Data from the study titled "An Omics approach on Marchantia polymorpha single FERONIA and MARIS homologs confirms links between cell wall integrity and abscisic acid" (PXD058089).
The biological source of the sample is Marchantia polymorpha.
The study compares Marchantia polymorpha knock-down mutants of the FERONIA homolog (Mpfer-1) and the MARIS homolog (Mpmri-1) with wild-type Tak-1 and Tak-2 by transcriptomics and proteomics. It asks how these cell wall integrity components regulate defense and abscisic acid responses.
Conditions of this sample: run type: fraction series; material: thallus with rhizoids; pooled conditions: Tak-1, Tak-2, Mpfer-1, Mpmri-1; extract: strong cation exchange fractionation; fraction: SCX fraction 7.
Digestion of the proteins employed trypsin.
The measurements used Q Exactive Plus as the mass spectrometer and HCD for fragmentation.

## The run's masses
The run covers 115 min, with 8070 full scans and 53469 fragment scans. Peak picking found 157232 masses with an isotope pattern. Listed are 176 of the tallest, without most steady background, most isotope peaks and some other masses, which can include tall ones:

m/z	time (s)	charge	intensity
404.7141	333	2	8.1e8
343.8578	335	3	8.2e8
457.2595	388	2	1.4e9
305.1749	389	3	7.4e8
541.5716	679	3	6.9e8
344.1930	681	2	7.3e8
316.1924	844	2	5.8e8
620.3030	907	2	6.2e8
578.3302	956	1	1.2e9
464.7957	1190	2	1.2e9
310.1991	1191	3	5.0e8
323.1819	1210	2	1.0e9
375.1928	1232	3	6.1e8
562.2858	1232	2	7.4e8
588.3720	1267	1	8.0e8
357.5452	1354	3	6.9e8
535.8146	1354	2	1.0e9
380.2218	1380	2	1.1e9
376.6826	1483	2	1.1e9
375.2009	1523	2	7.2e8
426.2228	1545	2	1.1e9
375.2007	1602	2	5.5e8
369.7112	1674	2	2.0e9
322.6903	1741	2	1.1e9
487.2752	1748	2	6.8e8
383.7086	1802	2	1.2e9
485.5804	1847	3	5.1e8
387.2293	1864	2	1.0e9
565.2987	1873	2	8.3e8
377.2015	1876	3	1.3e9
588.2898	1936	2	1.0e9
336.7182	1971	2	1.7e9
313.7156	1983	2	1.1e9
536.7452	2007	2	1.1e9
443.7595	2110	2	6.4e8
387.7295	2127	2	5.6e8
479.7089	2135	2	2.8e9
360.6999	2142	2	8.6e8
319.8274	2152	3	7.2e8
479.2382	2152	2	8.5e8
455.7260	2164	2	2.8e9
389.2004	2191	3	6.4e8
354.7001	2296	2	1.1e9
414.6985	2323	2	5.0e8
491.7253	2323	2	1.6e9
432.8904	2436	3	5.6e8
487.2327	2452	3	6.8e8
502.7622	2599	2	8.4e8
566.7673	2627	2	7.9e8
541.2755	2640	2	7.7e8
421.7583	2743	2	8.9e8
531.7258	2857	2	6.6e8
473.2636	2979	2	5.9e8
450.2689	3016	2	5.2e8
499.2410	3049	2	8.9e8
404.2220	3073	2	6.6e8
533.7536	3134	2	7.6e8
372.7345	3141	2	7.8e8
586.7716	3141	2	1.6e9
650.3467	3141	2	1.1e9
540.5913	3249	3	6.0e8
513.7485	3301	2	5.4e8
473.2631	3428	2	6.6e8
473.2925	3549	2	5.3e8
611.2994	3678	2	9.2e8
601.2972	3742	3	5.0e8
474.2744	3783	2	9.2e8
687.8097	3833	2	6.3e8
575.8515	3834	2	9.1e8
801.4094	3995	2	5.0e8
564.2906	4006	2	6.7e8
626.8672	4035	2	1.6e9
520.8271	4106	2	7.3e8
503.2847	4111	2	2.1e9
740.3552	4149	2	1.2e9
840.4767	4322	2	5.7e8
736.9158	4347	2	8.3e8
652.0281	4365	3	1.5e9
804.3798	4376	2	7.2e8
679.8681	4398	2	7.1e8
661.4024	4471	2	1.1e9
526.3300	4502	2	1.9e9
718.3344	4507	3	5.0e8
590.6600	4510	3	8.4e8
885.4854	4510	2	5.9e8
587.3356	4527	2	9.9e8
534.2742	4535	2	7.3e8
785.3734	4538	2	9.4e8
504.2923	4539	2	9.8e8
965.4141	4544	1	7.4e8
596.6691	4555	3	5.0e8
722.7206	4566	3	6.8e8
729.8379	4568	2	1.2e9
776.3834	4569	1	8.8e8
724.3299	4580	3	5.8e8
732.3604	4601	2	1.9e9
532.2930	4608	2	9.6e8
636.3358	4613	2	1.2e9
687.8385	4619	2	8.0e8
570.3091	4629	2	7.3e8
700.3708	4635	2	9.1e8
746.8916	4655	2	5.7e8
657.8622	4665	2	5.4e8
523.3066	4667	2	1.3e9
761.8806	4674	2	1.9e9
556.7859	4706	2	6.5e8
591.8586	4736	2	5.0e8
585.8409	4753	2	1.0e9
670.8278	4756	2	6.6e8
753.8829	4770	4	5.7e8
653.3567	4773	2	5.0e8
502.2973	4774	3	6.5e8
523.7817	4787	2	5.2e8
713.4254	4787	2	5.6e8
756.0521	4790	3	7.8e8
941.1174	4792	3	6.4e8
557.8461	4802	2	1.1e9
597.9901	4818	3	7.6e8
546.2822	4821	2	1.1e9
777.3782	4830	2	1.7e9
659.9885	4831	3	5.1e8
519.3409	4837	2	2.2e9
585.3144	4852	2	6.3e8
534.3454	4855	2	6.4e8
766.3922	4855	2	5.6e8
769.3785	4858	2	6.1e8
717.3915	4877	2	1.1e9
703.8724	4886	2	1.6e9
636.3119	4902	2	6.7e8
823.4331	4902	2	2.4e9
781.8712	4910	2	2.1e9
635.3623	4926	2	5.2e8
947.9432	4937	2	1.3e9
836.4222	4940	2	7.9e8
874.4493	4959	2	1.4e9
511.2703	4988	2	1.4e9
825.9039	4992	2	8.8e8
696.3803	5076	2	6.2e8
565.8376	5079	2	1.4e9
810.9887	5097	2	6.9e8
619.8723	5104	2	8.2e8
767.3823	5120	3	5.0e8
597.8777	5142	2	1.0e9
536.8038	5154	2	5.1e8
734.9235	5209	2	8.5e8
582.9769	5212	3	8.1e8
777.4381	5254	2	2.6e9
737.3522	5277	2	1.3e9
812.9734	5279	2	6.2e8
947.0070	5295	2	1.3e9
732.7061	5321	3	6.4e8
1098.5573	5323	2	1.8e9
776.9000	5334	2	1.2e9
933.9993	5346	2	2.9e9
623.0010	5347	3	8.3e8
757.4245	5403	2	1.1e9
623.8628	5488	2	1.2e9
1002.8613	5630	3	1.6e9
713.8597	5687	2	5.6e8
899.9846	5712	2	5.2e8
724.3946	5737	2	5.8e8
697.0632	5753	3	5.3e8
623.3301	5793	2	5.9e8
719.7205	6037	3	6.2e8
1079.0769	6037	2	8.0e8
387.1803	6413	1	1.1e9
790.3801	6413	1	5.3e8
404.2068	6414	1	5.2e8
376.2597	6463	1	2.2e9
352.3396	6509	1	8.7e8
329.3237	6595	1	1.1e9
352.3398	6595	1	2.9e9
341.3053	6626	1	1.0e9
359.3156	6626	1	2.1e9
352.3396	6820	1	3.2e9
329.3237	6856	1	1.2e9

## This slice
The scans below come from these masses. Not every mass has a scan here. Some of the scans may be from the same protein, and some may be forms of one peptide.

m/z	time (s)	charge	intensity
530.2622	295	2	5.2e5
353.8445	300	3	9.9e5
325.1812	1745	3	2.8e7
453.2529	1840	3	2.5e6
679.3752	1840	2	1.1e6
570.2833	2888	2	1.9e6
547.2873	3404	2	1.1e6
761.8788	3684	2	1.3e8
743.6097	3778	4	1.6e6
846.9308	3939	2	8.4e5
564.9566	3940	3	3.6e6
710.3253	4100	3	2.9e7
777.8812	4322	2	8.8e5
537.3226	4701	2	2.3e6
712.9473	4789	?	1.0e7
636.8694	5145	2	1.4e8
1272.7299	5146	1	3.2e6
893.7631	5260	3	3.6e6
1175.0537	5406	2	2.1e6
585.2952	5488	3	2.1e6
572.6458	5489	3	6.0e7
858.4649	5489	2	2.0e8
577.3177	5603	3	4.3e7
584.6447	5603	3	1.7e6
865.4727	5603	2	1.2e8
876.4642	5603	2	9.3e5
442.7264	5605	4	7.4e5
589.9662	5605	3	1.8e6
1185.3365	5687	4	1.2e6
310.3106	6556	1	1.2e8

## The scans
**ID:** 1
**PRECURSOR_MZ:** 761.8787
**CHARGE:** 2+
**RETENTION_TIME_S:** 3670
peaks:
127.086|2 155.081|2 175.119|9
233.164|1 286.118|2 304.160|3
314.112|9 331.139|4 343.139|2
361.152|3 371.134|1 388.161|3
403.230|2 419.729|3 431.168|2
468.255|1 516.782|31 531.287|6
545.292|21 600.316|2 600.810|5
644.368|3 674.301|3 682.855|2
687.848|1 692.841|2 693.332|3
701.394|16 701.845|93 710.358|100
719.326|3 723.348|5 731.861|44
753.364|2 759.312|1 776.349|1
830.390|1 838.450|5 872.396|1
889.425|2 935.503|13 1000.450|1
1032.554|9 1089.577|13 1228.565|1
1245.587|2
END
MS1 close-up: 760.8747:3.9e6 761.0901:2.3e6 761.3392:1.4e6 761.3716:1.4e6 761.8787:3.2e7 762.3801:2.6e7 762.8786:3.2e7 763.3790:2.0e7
Peak identities: -
Top candidate: not identified

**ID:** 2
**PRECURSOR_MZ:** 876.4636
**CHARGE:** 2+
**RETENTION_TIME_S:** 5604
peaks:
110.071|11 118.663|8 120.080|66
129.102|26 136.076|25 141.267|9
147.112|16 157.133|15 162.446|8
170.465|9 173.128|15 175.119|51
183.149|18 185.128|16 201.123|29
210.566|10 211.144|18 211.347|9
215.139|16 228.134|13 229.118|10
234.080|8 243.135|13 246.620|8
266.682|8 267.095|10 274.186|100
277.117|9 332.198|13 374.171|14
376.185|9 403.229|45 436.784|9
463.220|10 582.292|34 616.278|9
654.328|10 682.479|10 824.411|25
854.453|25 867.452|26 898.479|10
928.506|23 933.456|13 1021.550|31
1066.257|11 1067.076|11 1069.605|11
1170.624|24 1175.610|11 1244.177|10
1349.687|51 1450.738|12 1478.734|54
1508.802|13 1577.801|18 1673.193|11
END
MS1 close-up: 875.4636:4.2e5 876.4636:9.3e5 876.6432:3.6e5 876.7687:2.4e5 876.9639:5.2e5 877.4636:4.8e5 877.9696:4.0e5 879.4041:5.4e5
Peak identities:
ion	m/z
y1 +R	175.119
y2 +V	274.186
y3 +E	403.229
y8	928.506
y10 +LE	1170.624
y11(2+) +D[Cation:Na]	654.328
b2 +AI	185.128
b3 +F	332.198
b5 +LD[Cation:Na]	582.292
b7 +LE	824.411
b12	1349.687
b13 +E	1478.734
b14 +V	1577.801
a2	157.133
a13	1450.738
prec-H2O(2+)	867.452
internal TV-CO	173.128
internal TV	201.123
internal LE-CO	215.139
internal ID	229.118
internal LE	243.135
imm. F	120.080
Top candidate: AIFLDLEPTVIDEVR + a sodium ion in place of a proton (+21.982 Da) (site open), probability 90%

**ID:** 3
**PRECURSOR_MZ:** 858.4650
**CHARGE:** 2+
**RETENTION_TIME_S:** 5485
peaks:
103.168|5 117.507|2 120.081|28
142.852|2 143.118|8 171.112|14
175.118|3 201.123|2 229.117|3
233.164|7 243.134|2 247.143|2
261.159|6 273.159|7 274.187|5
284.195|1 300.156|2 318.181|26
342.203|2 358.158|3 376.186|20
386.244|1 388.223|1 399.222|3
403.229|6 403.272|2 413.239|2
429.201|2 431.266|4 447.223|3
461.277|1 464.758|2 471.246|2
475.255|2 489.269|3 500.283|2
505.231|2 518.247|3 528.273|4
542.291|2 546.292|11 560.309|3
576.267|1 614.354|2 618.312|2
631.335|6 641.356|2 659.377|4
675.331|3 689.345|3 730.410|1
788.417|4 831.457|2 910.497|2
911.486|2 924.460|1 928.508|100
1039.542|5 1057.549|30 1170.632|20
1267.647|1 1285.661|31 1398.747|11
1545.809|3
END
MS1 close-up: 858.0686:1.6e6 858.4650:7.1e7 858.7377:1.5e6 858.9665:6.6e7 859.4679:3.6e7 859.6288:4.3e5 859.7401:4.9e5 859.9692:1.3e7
Peak identities:
ion	m/z
y1 +R	175.118
y2 +V	274.187
y3 +E	403.229
y5 +ID	631.335
y6 +V	730.410
y7 +T	831.457
y8 +P	928.508
y8(2+)	464.758
y9 +E	1057.549
y10 +L	1170.632
y11 +D	1285.661
y12 +L	1398.747
y13 +F	1545.809
b2 +AV	171.112
b3 +F	318.181
b4 +L	431.266
b5 +D	546.292
b6 +L	659.377
b7 +E	788.417
y8-H2O	910.497
y8-NH3	911.486
y9-H2O	1039.542
y11-H2O	1267.647
a2	143.118
a4	403.272
internal TV	201.123
internal LD	229.117
internal FL-CO	233.164
internal LE	243.134
internal VF	247.143
internal FL	261.159
internal LDL	342.203
internal DLE	358.158
internal FLD	376.186
internal LDLE	471.246
internal VFLD	475.255
internal FLDL	489.269
imm. F	120.081
Top candidate: AVFLDLEPTVIDEVR, probability 99%

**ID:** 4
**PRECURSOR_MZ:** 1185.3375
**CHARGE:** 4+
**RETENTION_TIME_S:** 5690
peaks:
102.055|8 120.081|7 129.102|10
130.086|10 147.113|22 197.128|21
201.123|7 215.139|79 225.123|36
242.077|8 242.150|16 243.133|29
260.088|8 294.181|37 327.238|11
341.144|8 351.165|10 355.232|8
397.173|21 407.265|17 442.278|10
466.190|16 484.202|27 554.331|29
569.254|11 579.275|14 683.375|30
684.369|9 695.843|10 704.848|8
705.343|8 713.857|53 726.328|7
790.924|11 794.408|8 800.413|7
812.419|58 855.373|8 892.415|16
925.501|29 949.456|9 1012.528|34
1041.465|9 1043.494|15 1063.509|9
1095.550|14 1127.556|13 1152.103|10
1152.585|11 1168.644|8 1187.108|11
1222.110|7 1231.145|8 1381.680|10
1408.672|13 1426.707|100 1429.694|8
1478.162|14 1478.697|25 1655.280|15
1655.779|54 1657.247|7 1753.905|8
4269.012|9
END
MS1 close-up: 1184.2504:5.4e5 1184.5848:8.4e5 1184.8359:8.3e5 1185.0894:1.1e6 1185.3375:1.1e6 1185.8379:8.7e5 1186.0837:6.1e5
Peak identities: -
Top candidate: no reliable match

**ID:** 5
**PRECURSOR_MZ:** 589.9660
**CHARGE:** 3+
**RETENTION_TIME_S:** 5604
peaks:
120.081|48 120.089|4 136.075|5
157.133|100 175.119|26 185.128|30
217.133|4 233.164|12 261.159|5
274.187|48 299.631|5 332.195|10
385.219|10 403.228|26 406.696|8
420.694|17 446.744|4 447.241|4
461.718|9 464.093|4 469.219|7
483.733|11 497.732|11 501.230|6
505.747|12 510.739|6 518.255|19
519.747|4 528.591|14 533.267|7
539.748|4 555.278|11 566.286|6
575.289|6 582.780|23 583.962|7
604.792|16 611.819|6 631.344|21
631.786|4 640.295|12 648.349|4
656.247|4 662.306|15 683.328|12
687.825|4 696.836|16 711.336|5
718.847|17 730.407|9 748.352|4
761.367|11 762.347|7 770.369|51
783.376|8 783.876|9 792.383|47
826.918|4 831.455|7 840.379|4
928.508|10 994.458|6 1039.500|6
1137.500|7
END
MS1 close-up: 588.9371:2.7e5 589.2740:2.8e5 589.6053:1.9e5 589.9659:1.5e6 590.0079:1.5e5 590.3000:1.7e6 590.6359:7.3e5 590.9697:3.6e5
Relative to scan 2, the neutral mass is about 15.96 Da heavier. Shared peaks include that scan's b2, b3, y1, y2, y3 and y8. Moved by the same mass, divided by the ion's charge: that scan's b7 to 840.379, y11(2+) to 662.306.
Peak identities:
ion	m/z
y1 +R	175.119
y2 +V	274.187
y3 +E	403.228
y4 +D	518.255
y5 +I	631.344
y6 +V	730.407
y7 +T	831.455
y8 +P	928.508
y11(2+) +D[Cation:Ca]LE	662.306
y12(2+) +L	718.847
y13(2+) +F	792.383
y13(3+)	528.591
y14(3+) +I	566.286
b2 +AI	185.128
b3 +F	332.195
b6 +LD[Cation:Ca]L	711.336
b7 +E	840.379
y3-H2O	385.219
y4-NH3	501.230
y13-H2O(2+)	783.376
y13-NH3(2+)	783.876
a2	157.133
prec-H2O(3+)	583.962
internal IF-CO	233.164
internal IF	261.159
imm. F	120.081
Top candidate: AIFLDLEPTVIDEVR with a calcium ion in place of two protons (+37.947 Da) (unlocalised), probability 90%

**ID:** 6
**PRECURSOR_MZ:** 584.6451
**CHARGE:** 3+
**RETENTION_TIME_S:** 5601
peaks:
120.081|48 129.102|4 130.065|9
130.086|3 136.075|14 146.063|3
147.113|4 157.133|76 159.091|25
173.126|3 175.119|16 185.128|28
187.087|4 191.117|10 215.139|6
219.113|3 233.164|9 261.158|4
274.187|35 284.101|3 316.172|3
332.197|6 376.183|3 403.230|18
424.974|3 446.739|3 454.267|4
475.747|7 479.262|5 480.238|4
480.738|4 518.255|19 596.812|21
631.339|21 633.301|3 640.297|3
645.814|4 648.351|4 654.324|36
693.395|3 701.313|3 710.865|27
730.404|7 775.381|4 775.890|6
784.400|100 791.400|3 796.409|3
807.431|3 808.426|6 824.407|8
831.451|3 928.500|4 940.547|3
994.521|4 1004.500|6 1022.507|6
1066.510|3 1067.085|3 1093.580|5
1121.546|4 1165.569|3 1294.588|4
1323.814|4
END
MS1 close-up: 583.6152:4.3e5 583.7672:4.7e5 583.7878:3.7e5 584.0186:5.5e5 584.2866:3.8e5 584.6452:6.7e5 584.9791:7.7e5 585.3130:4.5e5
Same neutral mass as scan 2, at another charge and at about the same time. A modification may sit on another residue here, which would move the fragments between the two sites. Shared peaks include that scan's b2, b3, b7, y1, y2, y3, y8 and y11(2+).
Peak identities:
ion	m/z
y1 +R	175.119
y2 +V	274.187
y3 +E	403.230
y4 +D	518.255
y5 +I	631.339
y5(2+)	316.172
y6 +V	730.404
y7 +T	831.451
y8 +P	928.500
y10(2+) +LE[Cation:Na]	596.812
y11(2+) +D	654.324
y12(2+) +L	710.865
y13(2+) +F	784.400
b2 +AI	185.128
b3 +F	332.197
b7	824.407
b9 +PT	1022.507
y11-NH3(2+)	645.814
y13-NH3(2+)	775.890
b9-H2O	1004.500
a2	157.133
a9	994.521
internal IF-CO	233.164
internal IF	261.158
internal FLD	376.183
imm. F	120.081
Top candidate: AIFLDLEPTVIDEVR + a sodium ion in place of a proton (+21.982 Da) (site open), probability 90%

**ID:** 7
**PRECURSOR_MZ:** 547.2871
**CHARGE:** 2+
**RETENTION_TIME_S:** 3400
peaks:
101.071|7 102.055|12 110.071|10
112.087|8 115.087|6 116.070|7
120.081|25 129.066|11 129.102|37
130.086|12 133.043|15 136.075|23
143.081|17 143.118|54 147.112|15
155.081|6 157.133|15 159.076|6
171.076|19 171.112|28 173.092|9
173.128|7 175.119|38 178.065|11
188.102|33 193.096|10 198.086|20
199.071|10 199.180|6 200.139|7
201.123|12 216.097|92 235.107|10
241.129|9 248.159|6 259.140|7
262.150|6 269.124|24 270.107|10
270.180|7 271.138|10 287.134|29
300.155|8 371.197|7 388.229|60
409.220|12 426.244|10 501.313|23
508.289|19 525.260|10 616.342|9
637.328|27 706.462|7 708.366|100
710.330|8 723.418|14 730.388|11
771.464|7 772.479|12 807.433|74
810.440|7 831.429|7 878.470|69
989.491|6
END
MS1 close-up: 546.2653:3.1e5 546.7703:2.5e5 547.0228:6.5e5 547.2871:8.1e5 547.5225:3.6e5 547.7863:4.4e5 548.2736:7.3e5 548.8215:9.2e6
Peak identities:
ion	m/z
y1 +R	175.119
y2 +S	262.150
y3 +F	409.220
y4 +V	508.289
y5 +E	637.328
y6 +A	708.366
y7 +V	807.433
y8 +A	878.470
b2 +NT	216.097
b3 +A	287.134
b2-H2O	198.086
b2-NH3	199.071
b3-H2O	269.124
b3-NH3	270.107
a2	188.102
a3	259.140
internal AV-CO	143.118
internal TA-H2O	155.081
internal AV	171.112
internal TA	173.092
internal FS	235.107
internal VAE	300.155
imm. E	102.055
imm. R-NH3	112.087
imm. F	120.081
Top candidate: NTAVAEVFSR, probability 99%

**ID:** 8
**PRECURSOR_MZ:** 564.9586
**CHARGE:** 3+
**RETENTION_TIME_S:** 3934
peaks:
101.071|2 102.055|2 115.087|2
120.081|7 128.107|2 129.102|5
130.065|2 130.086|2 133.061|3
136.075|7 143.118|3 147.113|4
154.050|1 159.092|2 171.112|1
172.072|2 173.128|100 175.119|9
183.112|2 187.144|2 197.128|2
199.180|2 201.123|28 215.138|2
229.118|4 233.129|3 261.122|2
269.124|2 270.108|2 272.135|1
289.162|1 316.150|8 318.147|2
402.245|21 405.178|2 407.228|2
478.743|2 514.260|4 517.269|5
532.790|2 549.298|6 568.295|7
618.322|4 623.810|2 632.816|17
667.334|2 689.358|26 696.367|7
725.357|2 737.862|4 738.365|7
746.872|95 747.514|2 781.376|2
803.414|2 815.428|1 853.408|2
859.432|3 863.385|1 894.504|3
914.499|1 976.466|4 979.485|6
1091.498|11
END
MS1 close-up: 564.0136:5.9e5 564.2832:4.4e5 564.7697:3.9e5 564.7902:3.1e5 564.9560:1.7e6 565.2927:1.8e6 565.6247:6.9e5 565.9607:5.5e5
Peak identities:
ion	m/z
y1 +R	175.119
y2 +N	289.162
y3 +L	402.245
y4 +N[Deamidated]	517.269
y5 +T	618.322
y6 +Y	781.376
y8 +PT	979.485
y9(2+) +R	568.295
y10(2+) +E	632.816
y11(2+) +I	689.358
y12(2+) +D	746.872
y13(2+) +L	803.414
b2 +SL	201.123
b3 +D	316.150
y2-NH3	272.135
y10-H2O(2+)	623.810
y12-H2O(2+)	737.862
y12-NH3(2+)	738.365
b2-H2O	183.112
b6-H2O	696.367
a2	173.128
internal LD	229.118
internal DIER	514.260
imm. E	102.055
imm. Y	136.075
Top candidate: SLDIERPTYTN[Deamidated]LNR, probability 99%

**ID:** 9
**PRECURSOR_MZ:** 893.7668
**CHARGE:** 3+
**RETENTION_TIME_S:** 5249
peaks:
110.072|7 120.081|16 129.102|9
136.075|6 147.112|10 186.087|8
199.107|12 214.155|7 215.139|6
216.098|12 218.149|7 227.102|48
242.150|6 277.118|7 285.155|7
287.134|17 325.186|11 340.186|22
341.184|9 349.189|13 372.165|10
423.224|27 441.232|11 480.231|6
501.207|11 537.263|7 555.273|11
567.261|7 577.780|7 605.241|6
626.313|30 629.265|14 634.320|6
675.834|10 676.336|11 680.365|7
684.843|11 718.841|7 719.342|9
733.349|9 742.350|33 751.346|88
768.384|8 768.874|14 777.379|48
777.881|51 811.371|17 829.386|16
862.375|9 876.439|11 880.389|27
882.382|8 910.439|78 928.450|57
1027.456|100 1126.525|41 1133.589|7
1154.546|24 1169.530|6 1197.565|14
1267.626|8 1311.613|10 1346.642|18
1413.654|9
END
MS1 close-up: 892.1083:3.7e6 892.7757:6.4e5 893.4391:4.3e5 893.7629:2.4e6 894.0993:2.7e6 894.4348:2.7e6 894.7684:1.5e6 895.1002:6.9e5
Peak identities:
ion	m/z
y1 +K	147.112
y2 +A	218.149
y3 +M	349.189
y4 +M	480.231
y5 +S	567.261
y7 +PS	751.346
y8 +E	880.389
y9 +F	1027.456
y10 +V	1126.525
y11 +A	1197.565
y12 +N	1311.613
b3 +AYH	372.165
b4 +E	501.207
b5 +Q	629.265
b6 +L	742.350
b7 +S	829.386
b8 +V	928.450
b10 +PE	1154.546
b10(2+)	577.780
b11 +I	1267.626
b11(2+)	634.320
b12(2+) +T	684.843
b14(2+) +NA	777.379
y1-H2O	129.102
y8-H2O	862.375
b7-H2O	811.371
b8-H2O	910.439
b12-H2O(2+)	675.834
b12-NH3(2+)	676.336
b14-H2O(2+)	768.384
b14-NH3(2+)	768.874
internal NA	186.087
internal PE-CO	199.107
internal QL-CO	214.155
internal IT	215.139
internal TN	216.098
internal PE	227.102
internal QL	242.150
internal FE	277.118
internal NAV	285.155
internal TNA	287.134
internal PEI	340.186
internal PEIT	441.232
internal PEITN	555.273
internal PSSMMA	605.241
internal PEITNA	626.313
imm. H	110.072
imm. F	120.081
imm. Y	136.075
b14(2+) M+1	777.881
Top candidate: AYHEQLSVPEITNAVFEPSSMMAK, probability 99%

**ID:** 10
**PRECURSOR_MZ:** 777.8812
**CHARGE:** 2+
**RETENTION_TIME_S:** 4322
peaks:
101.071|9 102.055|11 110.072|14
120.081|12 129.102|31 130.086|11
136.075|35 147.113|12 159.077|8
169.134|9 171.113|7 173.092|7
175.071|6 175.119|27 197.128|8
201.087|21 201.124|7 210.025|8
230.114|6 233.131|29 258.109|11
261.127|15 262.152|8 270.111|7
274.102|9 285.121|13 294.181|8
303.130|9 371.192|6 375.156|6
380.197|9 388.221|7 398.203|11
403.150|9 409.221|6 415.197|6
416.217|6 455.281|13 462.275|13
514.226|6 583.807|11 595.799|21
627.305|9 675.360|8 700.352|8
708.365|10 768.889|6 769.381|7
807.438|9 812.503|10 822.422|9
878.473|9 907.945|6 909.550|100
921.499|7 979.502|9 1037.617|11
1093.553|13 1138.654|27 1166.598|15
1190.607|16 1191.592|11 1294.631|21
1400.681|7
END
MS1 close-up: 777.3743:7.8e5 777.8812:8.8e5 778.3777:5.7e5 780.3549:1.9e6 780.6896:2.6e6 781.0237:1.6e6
Against scan 7, the neutral mass is about 461.19 Da heavier. Recurring here: scan 7's y1, y2, y3, y6, y7 and y8.
Peak identities:
ion	m/z
y1 +R	175.119
y2 +S	262.152
y3 +F	409.221
y6 +AEV	708.365
y7 +V	807.438
y8 +A	878.473
y9 +T	979.502
y10 +N	1093.553
y12 +SN	1294.631
b2 +M[Oxidation]I	261.127
y11-NH3(2+)	595.799
b2-CH4SO	197.128
b4-CH4SO	398.203
a2	233.131
prec-H2O(2+)	768.889
prec-NH3(2+)	769.381
internal AVAE	371.192
imm. E	102.055
imm. F	120.081
Top candidate: M[Oxidation]ISNNTAVAEVFSR, probability 99%

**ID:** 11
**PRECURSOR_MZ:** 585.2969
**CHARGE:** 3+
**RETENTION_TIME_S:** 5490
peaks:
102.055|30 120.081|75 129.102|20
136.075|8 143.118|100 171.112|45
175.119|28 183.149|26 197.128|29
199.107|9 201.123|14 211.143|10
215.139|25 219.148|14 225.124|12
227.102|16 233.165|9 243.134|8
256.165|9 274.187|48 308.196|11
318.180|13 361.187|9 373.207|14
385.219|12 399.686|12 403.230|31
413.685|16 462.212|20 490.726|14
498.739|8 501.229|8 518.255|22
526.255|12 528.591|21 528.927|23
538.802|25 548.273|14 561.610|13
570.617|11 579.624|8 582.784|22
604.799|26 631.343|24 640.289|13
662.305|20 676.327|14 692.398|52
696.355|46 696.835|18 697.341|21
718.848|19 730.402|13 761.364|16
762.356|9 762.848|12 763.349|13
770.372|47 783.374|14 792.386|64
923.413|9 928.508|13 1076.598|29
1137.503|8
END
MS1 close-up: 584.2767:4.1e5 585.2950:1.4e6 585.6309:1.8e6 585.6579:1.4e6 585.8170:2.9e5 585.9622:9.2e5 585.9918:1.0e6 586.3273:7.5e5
Relative to scan 3, this peptide measures about 37.95 Da heavier. Shared peaks include scan 3's b2, b3, y1, y2, y3, y5, y6 and y8.
Peak identities:
ion	m/z
y1 +R	175.119
y2 +V	274.187
y3 +E	403.230
y4 +D	518.255
y5 +I	631.343
y6 +V	730.402
y8 +PT	928.508
y10(2+) +LE[Cation:K]	604.799
y11(2+) +D	662.305
y12(2+) +L	718.848
y13(2+) +F	792.386
y13(3+)	528.591
b2 +AV	171.112
b3 +F	318.180
b8	923.413
y3-H2O	385.219
y4-NH3	501.229
y13-H2O(2+)	783.374
a2	143.118
prec-NH3(3+)	579.624
internal PT	199.107
internal TV	201.123
imm. E	102.055
imm. F	120.081
y13(3+) M+1	528.927
Top candidate: AVFLDLEPTVIDEVR plus a potassium ion in place of a proton (+37.956 Da), site not determined, probability 90%

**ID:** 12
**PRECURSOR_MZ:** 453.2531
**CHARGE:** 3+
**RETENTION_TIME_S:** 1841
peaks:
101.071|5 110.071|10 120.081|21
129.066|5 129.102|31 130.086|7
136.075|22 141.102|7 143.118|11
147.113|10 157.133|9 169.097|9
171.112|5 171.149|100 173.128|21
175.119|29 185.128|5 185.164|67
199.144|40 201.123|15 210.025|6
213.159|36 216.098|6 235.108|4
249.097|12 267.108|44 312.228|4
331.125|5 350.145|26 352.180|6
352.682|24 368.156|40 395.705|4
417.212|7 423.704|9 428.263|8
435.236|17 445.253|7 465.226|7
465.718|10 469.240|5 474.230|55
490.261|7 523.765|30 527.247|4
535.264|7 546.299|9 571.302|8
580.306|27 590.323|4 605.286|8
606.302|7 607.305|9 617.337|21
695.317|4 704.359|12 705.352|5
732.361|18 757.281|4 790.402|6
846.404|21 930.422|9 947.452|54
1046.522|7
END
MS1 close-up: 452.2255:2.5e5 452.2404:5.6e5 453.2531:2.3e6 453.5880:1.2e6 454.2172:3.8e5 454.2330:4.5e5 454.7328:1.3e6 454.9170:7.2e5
Peak identities:
ion	m/z
y1 +R	175.119
y4 +ENK	546.299
y5 +A	617.337
y6 +D	732.361
y7 +N	846.404
y7(2+)	423.704
y8 +T	947.452
y8(2+)	474.230
y9 +V	1046.522
y9(2+)	523.765
y10(2+) +L	580.306
b2 +VV	199.144
b3 +L	312.228
y8-NH3	930.422
y8-H2O(2+)	465.226
y8-NH3(2+)	465.718
y10-H2O(2+)	571.302
a2	171.149
internal VT-CO	173.128
internal VL-CO	185.164
internal VT	201.123
internal VL	213.159
internal TN	216.098
internal TND	331.125
Top candidate: VVLVTNDAENKR, probability 99%

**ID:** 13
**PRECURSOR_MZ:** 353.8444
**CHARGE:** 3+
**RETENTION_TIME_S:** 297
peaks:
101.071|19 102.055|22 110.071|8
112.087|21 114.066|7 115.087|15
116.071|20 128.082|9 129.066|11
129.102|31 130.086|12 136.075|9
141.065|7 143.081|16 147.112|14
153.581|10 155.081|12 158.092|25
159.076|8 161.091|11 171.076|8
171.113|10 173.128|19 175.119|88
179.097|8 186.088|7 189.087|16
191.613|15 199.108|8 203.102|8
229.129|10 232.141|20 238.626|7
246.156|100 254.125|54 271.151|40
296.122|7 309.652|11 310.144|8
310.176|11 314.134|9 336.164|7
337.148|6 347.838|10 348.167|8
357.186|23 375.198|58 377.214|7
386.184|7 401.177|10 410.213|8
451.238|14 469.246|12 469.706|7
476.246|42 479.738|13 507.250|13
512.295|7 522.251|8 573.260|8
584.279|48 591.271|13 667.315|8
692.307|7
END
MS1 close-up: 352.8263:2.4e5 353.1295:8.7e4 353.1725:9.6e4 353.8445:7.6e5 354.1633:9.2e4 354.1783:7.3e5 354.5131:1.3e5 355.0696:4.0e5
Peak identities:
ion	m/z
y1 +R	175.119
y2 +A	246.156
y3 +E	375.198
y4 +T	476.246
y4(2+)	238.626
y5 +D	591.271
b2 +NR	271.151
b4 +PT	469.246
b5 +D	584.279
y1-NH3	158.092
y2-NH3	229.129
y3-H2O	357.186
y3-H2O(2+)	179.097
y5-H2O	573.260
y7-H2O(2+)	386.184
b2-NH3	254.125
b4-H2O	451.238
b6-H2O	667.315
prec-H2O(3+)	347.838
prec-NH3(3+)	348.167
internal PT-CO	171.113
internal PT	199.108
internal PTD-H2O	296.122
internal PTD	314.134
imm. E	102.055
imm. R-NH3	112.087
Top candidate: NRPTDTEAR, probability 99%

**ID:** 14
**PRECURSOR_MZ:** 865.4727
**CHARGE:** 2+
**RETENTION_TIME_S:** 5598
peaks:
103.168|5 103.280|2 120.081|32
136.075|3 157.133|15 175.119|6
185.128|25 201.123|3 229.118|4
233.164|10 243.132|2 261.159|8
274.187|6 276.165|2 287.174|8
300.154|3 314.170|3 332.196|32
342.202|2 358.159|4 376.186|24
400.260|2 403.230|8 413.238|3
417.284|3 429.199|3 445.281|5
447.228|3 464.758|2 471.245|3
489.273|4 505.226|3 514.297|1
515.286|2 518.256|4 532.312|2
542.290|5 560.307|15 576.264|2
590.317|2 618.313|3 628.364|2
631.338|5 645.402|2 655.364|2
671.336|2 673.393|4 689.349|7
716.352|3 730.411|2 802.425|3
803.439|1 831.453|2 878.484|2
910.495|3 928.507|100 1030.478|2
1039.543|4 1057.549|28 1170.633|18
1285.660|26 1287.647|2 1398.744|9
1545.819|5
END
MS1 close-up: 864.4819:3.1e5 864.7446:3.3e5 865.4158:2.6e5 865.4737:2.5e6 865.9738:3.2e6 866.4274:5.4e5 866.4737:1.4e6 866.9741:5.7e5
Compared with scan 2, this peptide measures about 21.98 Da lighter. Recurring here: that scan's b2, b3, y1, y2, y3, y8 and y10. Shifted by that mass: that scan's b5 to 560.307, b7 to 802.425.
Peak identities:
ion	m/z
y1 +R	175.119
y2 +V	274.187
y3 +E	403.230
y4 +D	518.256
y5 +I	631.338
y6 +V	730.411
y7 +T	831.453
y8 +P	928.507
y8(2+)	464.758
y9 +E	1057.549
y10 +L	1170.633
y11 +D	1285.660
y12 +L	1398.744
y13 +F	1545.819
b2 +AI	185.128
b3 +F	332.196
b4 +L	445.281
b5 +D	560.307
b6 +L	673.393
b7 +E	802.425
y8-H2O	910.495
y9-H2O	1039.543
b5-H2O	542.290
a2	157.133
a4	417.284
a5	532.312
internal TV	201.123
internal LD	229.118
internal IF-CO	233.164
internal LE	243.132
internal IF	261.159
internal LDL	342.202
internal DLE	358.159
internal FLD	376.186
internal LDLE	471.245
internal IFLD	489.273
imm. F	120.081
Top candidate: AIFLDLEPTVIDEVR, probability 99%

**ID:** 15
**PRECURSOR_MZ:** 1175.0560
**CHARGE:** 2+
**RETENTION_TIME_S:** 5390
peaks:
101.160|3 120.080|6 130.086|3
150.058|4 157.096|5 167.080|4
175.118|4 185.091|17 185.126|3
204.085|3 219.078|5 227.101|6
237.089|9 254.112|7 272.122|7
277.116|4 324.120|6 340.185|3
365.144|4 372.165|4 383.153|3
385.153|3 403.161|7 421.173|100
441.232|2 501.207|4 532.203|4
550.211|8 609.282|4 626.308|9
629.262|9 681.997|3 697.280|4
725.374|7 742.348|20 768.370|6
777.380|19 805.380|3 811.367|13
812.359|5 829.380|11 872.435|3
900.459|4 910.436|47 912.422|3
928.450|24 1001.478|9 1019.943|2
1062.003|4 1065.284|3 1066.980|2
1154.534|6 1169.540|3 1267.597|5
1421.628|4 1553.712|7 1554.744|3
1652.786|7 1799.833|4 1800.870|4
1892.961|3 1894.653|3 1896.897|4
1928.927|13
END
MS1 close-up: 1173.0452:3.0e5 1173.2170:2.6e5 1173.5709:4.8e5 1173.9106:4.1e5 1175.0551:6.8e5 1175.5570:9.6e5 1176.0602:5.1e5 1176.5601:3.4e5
Compared with scan 9, the neutral mass is about 330.18 Da lighter. The peaks in common include scan 9's b3, b4, b5, b6, b7, b8, b10 and b14(2+). Moved by the same mass: that scan's y7 to 421.173 (y4 here), y8 to 550.211 (y5 here), y9 to 697.280 (y6 here).
Peak identities:
ion	m/z
y1 +M	150.058
y2 +S	237.089
y3 +S	324.120
y4 +P	421.173
y5 +E	550.211
y6 +F	697.280
b3 +AYH	372.165
b4 +E	501.207
b5 +Q	629.262
b6 +L	742.348
b7 +S	829.380
b8 +V	928.450
b10 +PE	1154.534
b14(2+)	777.380
b16(2+) +VF	900.459
b17 +E	1928.927
y2-H2O	219.078
y4-H2O	403.161
y5-H2O	532.203
b7-H2O	811.367
b7-NH3	812.359
b8-H2O	910.436
b14-H2O(2+)	768.370
internal PS-CO	157.096
internal PS-H2O	167.080
internal PS	185.091
internal PE	227.101
internal PSS-H2O	254.112
internal PSS	272.122
internal FE	277.116
internal PEI	340.185
internal PEIT	441.232
internal PEITNA	626.308
imm. F	120.080
Top candidate: AYHEQLSVPEITNAVFEPSSM, probability 99%

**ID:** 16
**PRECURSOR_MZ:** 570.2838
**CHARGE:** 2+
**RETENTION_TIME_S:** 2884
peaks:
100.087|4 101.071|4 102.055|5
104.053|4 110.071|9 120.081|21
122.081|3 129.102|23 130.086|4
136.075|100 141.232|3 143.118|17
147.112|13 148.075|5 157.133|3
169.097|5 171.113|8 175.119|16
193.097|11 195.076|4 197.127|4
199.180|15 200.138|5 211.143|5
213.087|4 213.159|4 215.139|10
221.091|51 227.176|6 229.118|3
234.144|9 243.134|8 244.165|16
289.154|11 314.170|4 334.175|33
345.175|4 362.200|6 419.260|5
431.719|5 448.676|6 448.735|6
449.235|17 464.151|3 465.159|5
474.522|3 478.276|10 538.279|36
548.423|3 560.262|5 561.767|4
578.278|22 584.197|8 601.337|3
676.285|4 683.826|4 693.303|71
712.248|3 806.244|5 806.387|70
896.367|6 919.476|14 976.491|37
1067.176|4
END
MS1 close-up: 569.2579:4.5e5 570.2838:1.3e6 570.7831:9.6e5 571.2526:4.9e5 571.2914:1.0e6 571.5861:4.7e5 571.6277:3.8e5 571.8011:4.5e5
Peak identities:
ion	m/z
y1 +K	147.112
y2 +S	234.144
y3 +Q	362.200
y4 +S	449.235
y5 +E	578.278
y6 +D	693.303
y7 +L	806.387
y8 +L	919.476
y9 +G	976.491
b2 +YG	221.091
b3 +L	334.175
y1-H2O	129.102
y1-NH3	130.086
y3-NH3	345.175
y5-H2O	560.262
a2	193.097
prec-NH3(2+)	561.767
internal GL-CO	143.118
internal GL	171.113
internal LL-CO	199.180
internal LL	227.176
internal LD	229.118
imm. Q	101.071
imm. E	102.055
imm. Y	136.075
Top candidate: YGLLDESQSK, probability 99%

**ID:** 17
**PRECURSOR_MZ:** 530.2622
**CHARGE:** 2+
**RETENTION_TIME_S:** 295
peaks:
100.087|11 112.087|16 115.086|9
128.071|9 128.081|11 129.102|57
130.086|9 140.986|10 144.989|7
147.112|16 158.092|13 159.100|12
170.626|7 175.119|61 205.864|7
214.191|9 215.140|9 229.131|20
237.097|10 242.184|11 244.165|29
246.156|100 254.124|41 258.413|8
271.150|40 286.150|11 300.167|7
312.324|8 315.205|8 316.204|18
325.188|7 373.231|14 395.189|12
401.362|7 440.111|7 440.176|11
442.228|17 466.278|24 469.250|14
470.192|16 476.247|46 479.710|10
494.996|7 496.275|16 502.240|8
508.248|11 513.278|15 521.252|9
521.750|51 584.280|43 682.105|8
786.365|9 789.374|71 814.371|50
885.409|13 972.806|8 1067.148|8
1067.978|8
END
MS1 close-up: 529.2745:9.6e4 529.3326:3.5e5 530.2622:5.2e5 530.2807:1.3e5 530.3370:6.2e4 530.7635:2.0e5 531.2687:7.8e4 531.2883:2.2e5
Same neutral mass as scan 13, at another charge and at about the same time. The peaks in common include that scan's b2, b4, b5, y1, y2 and y4.
Peak identities:
ion	m/z
y1 +R	175.119
y2 +A	246.156
y4 +TE	476.247
y7 +PTD	789.374
y7(2+)	395.189
b2 +NR	271.150
b4 +PT	469.250
b5 +D	584.280
b7 +TE	814.371
b8 +A	885.409
y1-NH3	158.092
y2-NH3	229.131
b2-NH3	254.124
prec-H2O(2+)	521.252
prec-NH3(2+)	521.750
imm. R-NH3	112.087
Top candidate: NRPTDTEAR, probability 99%

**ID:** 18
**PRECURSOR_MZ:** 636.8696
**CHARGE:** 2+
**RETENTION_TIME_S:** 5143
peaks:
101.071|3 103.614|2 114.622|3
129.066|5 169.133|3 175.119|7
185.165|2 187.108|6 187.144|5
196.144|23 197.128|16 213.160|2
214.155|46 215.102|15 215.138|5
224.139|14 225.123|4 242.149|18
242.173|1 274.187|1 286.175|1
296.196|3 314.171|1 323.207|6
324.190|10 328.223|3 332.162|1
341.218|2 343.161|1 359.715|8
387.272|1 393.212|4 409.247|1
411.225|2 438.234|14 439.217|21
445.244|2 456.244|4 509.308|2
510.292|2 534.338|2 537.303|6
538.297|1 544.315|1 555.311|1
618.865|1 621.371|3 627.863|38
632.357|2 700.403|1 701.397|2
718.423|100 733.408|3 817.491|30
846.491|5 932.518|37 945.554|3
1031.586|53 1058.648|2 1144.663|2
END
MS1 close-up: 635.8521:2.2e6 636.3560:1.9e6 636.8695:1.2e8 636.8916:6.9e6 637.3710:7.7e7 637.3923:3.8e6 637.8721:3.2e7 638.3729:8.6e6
Peak identities:
ion	m/z
y1 +R	175.119
y2 +V	274.187
y3 +L	387.272
y4 +F	534.338
y5 +S	621.371
y6 +P	718.423
y6(2+)	359.715
y7 +V	817.491
y7(2+)	409.247
y8 +D	932.518
y9 +V	1031.586
y10 +I	1144.663
b2 +QI	242.149
b3 +V	341.218
b4 +D	456.244
b5 +V	555.311
y6-NH3	701.397
b2-H2O	224.139
b2-NH3	225.123
b3-H2O	323.207
b3-NH3	324.190
b4-H2O	438.234
b4-NH3	439.217
b5-H2O	537.303
a1	101.071
a2	214.155
prec-H2O(2+)	627.863
internal VP-CO	169.133
internal IV-CO	185.165
internal VD-CO	187.108
internal VP	197.128
internal IV	213.160
internal VD	215.102
internal VDV	314.171
internal PSF	332.162
internal VDVP	411.225
internal PSFL	445.244
internal PSFLV	544.315
Top candidate: QIVDVPSFLVR, probability 99%

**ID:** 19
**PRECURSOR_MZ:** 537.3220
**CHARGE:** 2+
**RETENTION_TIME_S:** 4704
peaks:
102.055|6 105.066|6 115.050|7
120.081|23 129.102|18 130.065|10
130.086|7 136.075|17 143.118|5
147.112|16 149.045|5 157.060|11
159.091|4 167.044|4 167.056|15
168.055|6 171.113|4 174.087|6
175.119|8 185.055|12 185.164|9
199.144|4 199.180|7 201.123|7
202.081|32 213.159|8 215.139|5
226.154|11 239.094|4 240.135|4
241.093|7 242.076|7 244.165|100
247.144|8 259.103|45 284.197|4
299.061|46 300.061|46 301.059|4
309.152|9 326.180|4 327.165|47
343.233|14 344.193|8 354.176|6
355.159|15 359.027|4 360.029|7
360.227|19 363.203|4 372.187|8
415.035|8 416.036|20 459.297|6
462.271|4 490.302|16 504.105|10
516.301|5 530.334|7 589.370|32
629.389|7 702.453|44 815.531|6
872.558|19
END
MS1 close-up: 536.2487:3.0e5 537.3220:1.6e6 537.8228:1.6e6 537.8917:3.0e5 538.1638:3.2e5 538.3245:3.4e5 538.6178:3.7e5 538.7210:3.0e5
Peak identities:
ion	m/z
y1 +K	147.112
y2 +P	244.165
y3 +V	343.233
y4 +F	490.302
y5 +V	589.370
y6 +I	702.453
y7 +L	815.531
y8 +G	872.558
b2 +SN	202.081
b3 +G	259.103
b4 +L	372.187
y1-H2O	129.102
y1-NH3	130.086
y2-H2O	226.154
b2-NH3	185.055
b3-H2O	241.093
b3-NH3	242.076
b4-H2O	354.176
b4-NH3	355.159
a2	174.087
a4	344.193
internal GL-CO	143.118
internal GL	171.113
internal IV-CO	185.164
internal IV	213.159
internal VF	247.144
internal GLI	284.197
internal IVF	360.227
internal IVFV	459.297
imm. F	120.081
Top candidate: SNGLIVFVPK, probability 99%

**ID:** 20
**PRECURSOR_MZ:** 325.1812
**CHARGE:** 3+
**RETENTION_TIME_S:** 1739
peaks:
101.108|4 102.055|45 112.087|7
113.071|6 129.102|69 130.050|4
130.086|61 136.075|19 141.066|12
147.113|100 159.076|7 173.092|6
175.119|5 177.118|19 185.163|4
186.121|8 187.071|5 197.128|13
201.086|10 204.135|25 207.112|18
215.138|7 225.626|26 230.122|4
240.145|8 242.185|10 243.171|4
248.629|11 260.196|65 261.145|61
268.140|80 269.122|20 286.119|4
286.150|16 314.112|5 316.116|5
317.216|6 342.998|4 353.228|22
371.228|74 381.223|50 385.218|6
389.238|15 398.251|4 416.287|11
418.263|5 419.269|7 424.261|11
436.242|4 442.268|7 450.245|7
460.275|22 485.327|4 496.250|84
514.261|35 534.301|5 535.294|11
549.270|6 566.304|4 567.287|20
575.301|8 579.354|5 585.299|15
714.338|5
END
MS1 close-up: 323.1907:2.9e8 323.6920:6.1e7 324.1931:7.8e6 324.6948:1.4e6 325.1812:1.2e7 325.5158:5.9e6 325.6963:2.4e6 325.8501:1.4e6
Peak identities:
ion	m/z
y1 +K	147.113
y2 +L	260.196
y3 +E	389.238
y4 +A	460.275
y5 +D	575.301
b2 +ER	286.150
b4 +LD	514.261
b5 +A	585.299
b6 +E	714.338
y1-H2O	129.102
y1-NH3	130.086
y2-H2O	242.185
y2-NH3	243.171
y3-H2O	371.228
y4-H2O	442.268
b2-H2O	268.140
b2-NH3	269.122
b3-H2O	381.223
b4-H2O	496.250
b4-H2O(2+)	248.629
b5-H2O	567.287
a1	102.055
internal DA-CO	159.076
internal AE-CO	173.092
internal DA	187.071
internal AE	201.086
internal RLD	385.218
imm. K	101.108
imm. R-NH3	112.087
Top candidate: ERLDAELK, probability 99%

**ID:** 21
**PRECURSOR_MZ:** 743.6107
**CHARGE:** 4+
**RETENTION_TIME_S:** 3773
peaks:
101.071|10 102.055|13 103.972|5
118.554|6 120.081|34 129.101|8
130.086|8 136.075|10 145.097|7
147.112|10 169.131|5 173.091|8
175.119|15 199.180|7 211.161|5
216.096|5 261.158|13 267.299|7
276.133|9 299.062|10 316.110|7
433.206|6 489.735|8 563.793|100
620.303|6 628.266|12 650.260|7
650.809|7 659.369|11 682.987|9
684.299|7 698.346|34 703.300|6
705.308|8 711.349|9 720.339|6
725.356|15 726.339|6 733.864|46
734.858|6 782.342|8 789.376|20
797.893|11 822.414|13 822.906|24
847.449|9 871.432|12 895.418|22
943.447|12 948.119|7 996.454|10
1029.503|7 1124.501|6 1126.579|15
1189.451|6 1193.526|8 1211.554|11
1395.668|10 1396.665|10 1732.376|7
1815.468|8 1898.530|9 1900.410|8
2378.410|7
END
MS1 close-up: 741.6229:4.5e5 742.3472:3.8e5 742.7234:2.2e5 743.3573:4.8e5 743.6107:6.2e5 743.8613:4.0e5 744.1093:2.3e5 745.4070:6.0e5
Peak identities: -
Top candidate: no confident match

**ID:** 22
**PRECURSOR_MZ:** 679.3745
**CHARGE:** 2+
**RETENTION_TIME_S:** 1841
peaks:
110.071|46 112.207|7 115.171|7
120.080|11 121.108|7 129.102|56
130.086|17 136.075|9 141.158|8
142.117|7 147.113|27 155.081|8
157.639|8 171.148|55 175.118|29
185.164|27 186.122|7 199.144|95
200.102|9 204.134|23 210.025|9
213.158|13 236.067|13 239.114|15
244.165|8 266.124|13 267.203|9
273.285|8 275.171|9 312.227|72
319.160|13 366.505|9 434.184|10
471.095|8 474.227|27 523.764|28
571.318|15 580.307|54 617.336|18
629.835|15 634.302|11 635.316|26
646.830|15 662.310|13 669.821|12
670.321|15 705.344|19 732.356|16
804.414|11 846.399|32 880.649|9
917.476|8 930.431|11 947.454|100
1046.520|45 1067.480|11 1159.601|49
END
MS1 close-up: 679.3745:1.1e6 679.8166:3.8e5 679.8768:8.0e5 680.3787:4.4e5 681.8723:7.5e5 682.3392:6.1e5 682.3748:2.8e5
Same neutral mass as scan 12, at another charge and at about the same time. Recurring here: scan 12's y5, y6, y7, y8, y8(2+), y9, y9(2+) and y10(2+).
Peak identities:
ion	m/z
y1 +R	175.118
y5	617.336
y6 +D	732.356
y7 +N	846.399
y8 +T	947.454
y8(2+)	474.227
y9 +V	1046.520
y9(2+)	523.764
y10 +L	1159.601
y10(2+)	580.307
y11(2+) +V	629.835
b2 +VV	199.144
b3 +L	312.227
y8-NH3	930.431
a2	171.148
internal VL-CO	185.164
internal VL	213.158
Top candidate: VVLVTNDAENKR, probability 99%

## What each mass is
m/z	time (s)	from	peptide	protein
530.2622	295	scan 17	NRPTDTEAR	S1 motif domain-containing protein (A0A2R6WKD0)
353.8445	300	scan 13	NRPTDTEAR	S1 motif domain-containing protein (A0A2R6WKD0)
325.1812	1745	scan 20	ERLDAELK	Uncharacterized protein (A0A176WT10)
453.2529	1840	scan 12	VVLVTNDAENKR	S1 motif domain-containing protein (A0A2R6WKD0)
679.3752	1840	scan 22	VVLVTNDAENKR	S1 motif domain-containing protein (A0A2R6WKD0)
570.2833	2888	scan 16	YGLLDESQSK	a variant or close relative of Uncharacterized protein (A0A176WT10)
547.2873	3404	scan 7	NTAVAEVFSR	Tubulin alpha chain (A0AAF6B4W7)
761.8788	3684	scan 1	unknown	-
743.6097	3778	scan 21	unknown	-
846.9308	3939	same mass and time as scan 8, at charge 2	SLDIERPTYTN[Deamidated]LNR	Tubulin alpha chain (A0AAF6B4W7)
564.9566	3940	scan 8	SLDIERPTYTN[Deamidated]LNR	Tubulin alpha chain (A0AAF6B4W7)
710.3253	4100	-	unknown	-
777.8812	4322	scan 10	M[Oxidation]ISNNTAVAEVFSR	Tubulin alpha chain (A0AAF6B4W7)
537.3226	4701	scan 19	SNGLIVFVPK	S1 motif domain-containing protein (A0A2R6WKD0)
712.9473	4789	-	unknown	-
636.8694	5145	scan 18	QIVDVPSFLVR	Uncharacterized protein (A0A176WT10)
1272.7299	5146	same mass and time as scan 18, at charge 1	QIVDVPSFLVR	Uncharacterized protein (A0A176WT10)
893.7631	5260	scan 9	AYHEQLSVPEITNAVFEPSSMMAK	Tubulin alpha chain (A0AAF6B4W7)
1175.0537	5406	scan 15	AYHEQLSVPEITNAVFEPSSM	Tubulin alpha chain (A0AAF6B4W7)
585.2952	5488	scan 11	AVFLDLEPTVIDEVR, carrying a potassium ion in place of a proton (+37.956 Da) at an undetermined site	a variant or close relative of Tubulin alpha chain (A0AAF6B4W7)
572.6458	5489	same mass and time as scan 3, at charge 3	AVFLDLEPTVIDEVR	a variant or close relative of Tubulin alpha chain (A0AAF6B4W7)
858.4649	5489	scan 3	AVFLDLEPTVIDEVR	a variant or close relative of Tubulin alpha chain (A0AAF6B4W7)
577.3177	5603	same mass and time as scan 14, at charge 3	AIFLDLEPTVIDEVR	a variant or close relative of Tubulin alpha chain (A0AAF6B4W7)
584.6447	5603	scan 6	AIFLDLEPTVIDEVR, carrying a sodium ion in place of a proton (+21.982 Da) at an undetermined site	a variant or close relative of Tubulin alpha chain (A0AAF6B4W7)
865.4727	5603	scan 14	AIFLDLEPTVIDEVR	a variant or close relative of Tubulin alpha chain (A0AAF6B4W7)
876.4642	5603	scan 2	AIFLDLEPTVIDEVR with a sodium ion in place of a proton (+21.982 Da); the site is not settled	a variant or close relative of Tubulin alpha chain (A0AAF6B4W7)
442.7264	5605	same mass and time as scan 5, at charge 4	AIFLDLEPTVIDEVR + a calcium ion in place of two protons (+37.947 Da) (site open)	a variant or close relative of Tubulin alpha chain (A0AAF6B4W7)
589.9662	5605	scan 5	AIFLDLEPTVIDEVR and a calcium ion in place of two protons (+37.947 Da), position not fixed by the fragments	a variant or close relative of Tubulin alpha chain (A0AAF6B4W7)
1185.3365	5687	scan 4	unknown	-
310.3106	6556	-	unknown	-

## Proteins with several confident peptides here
- Scans 2, 3, 5, 6, 7, 8, 9, 10, 11, 14 and 15: 7 peptides of Tubulin alpha chain (Mp_4g00550, A0AAF6B4W7) or of its close relatives.
- Scans 12, 13, 17, 19 and 22: 3 peptides of S1 motif domain-containing protein (MARPO_0081s0047, A0A2R6WKD0). These scans cover residues 154-165, 841-849 and 855-864 of its 940 residues.
- Scans 16, 18 and 20: 3 peptides of Uncharacterized protein (AXG93_1154s1090, A0A176WT10) or of its close relatives.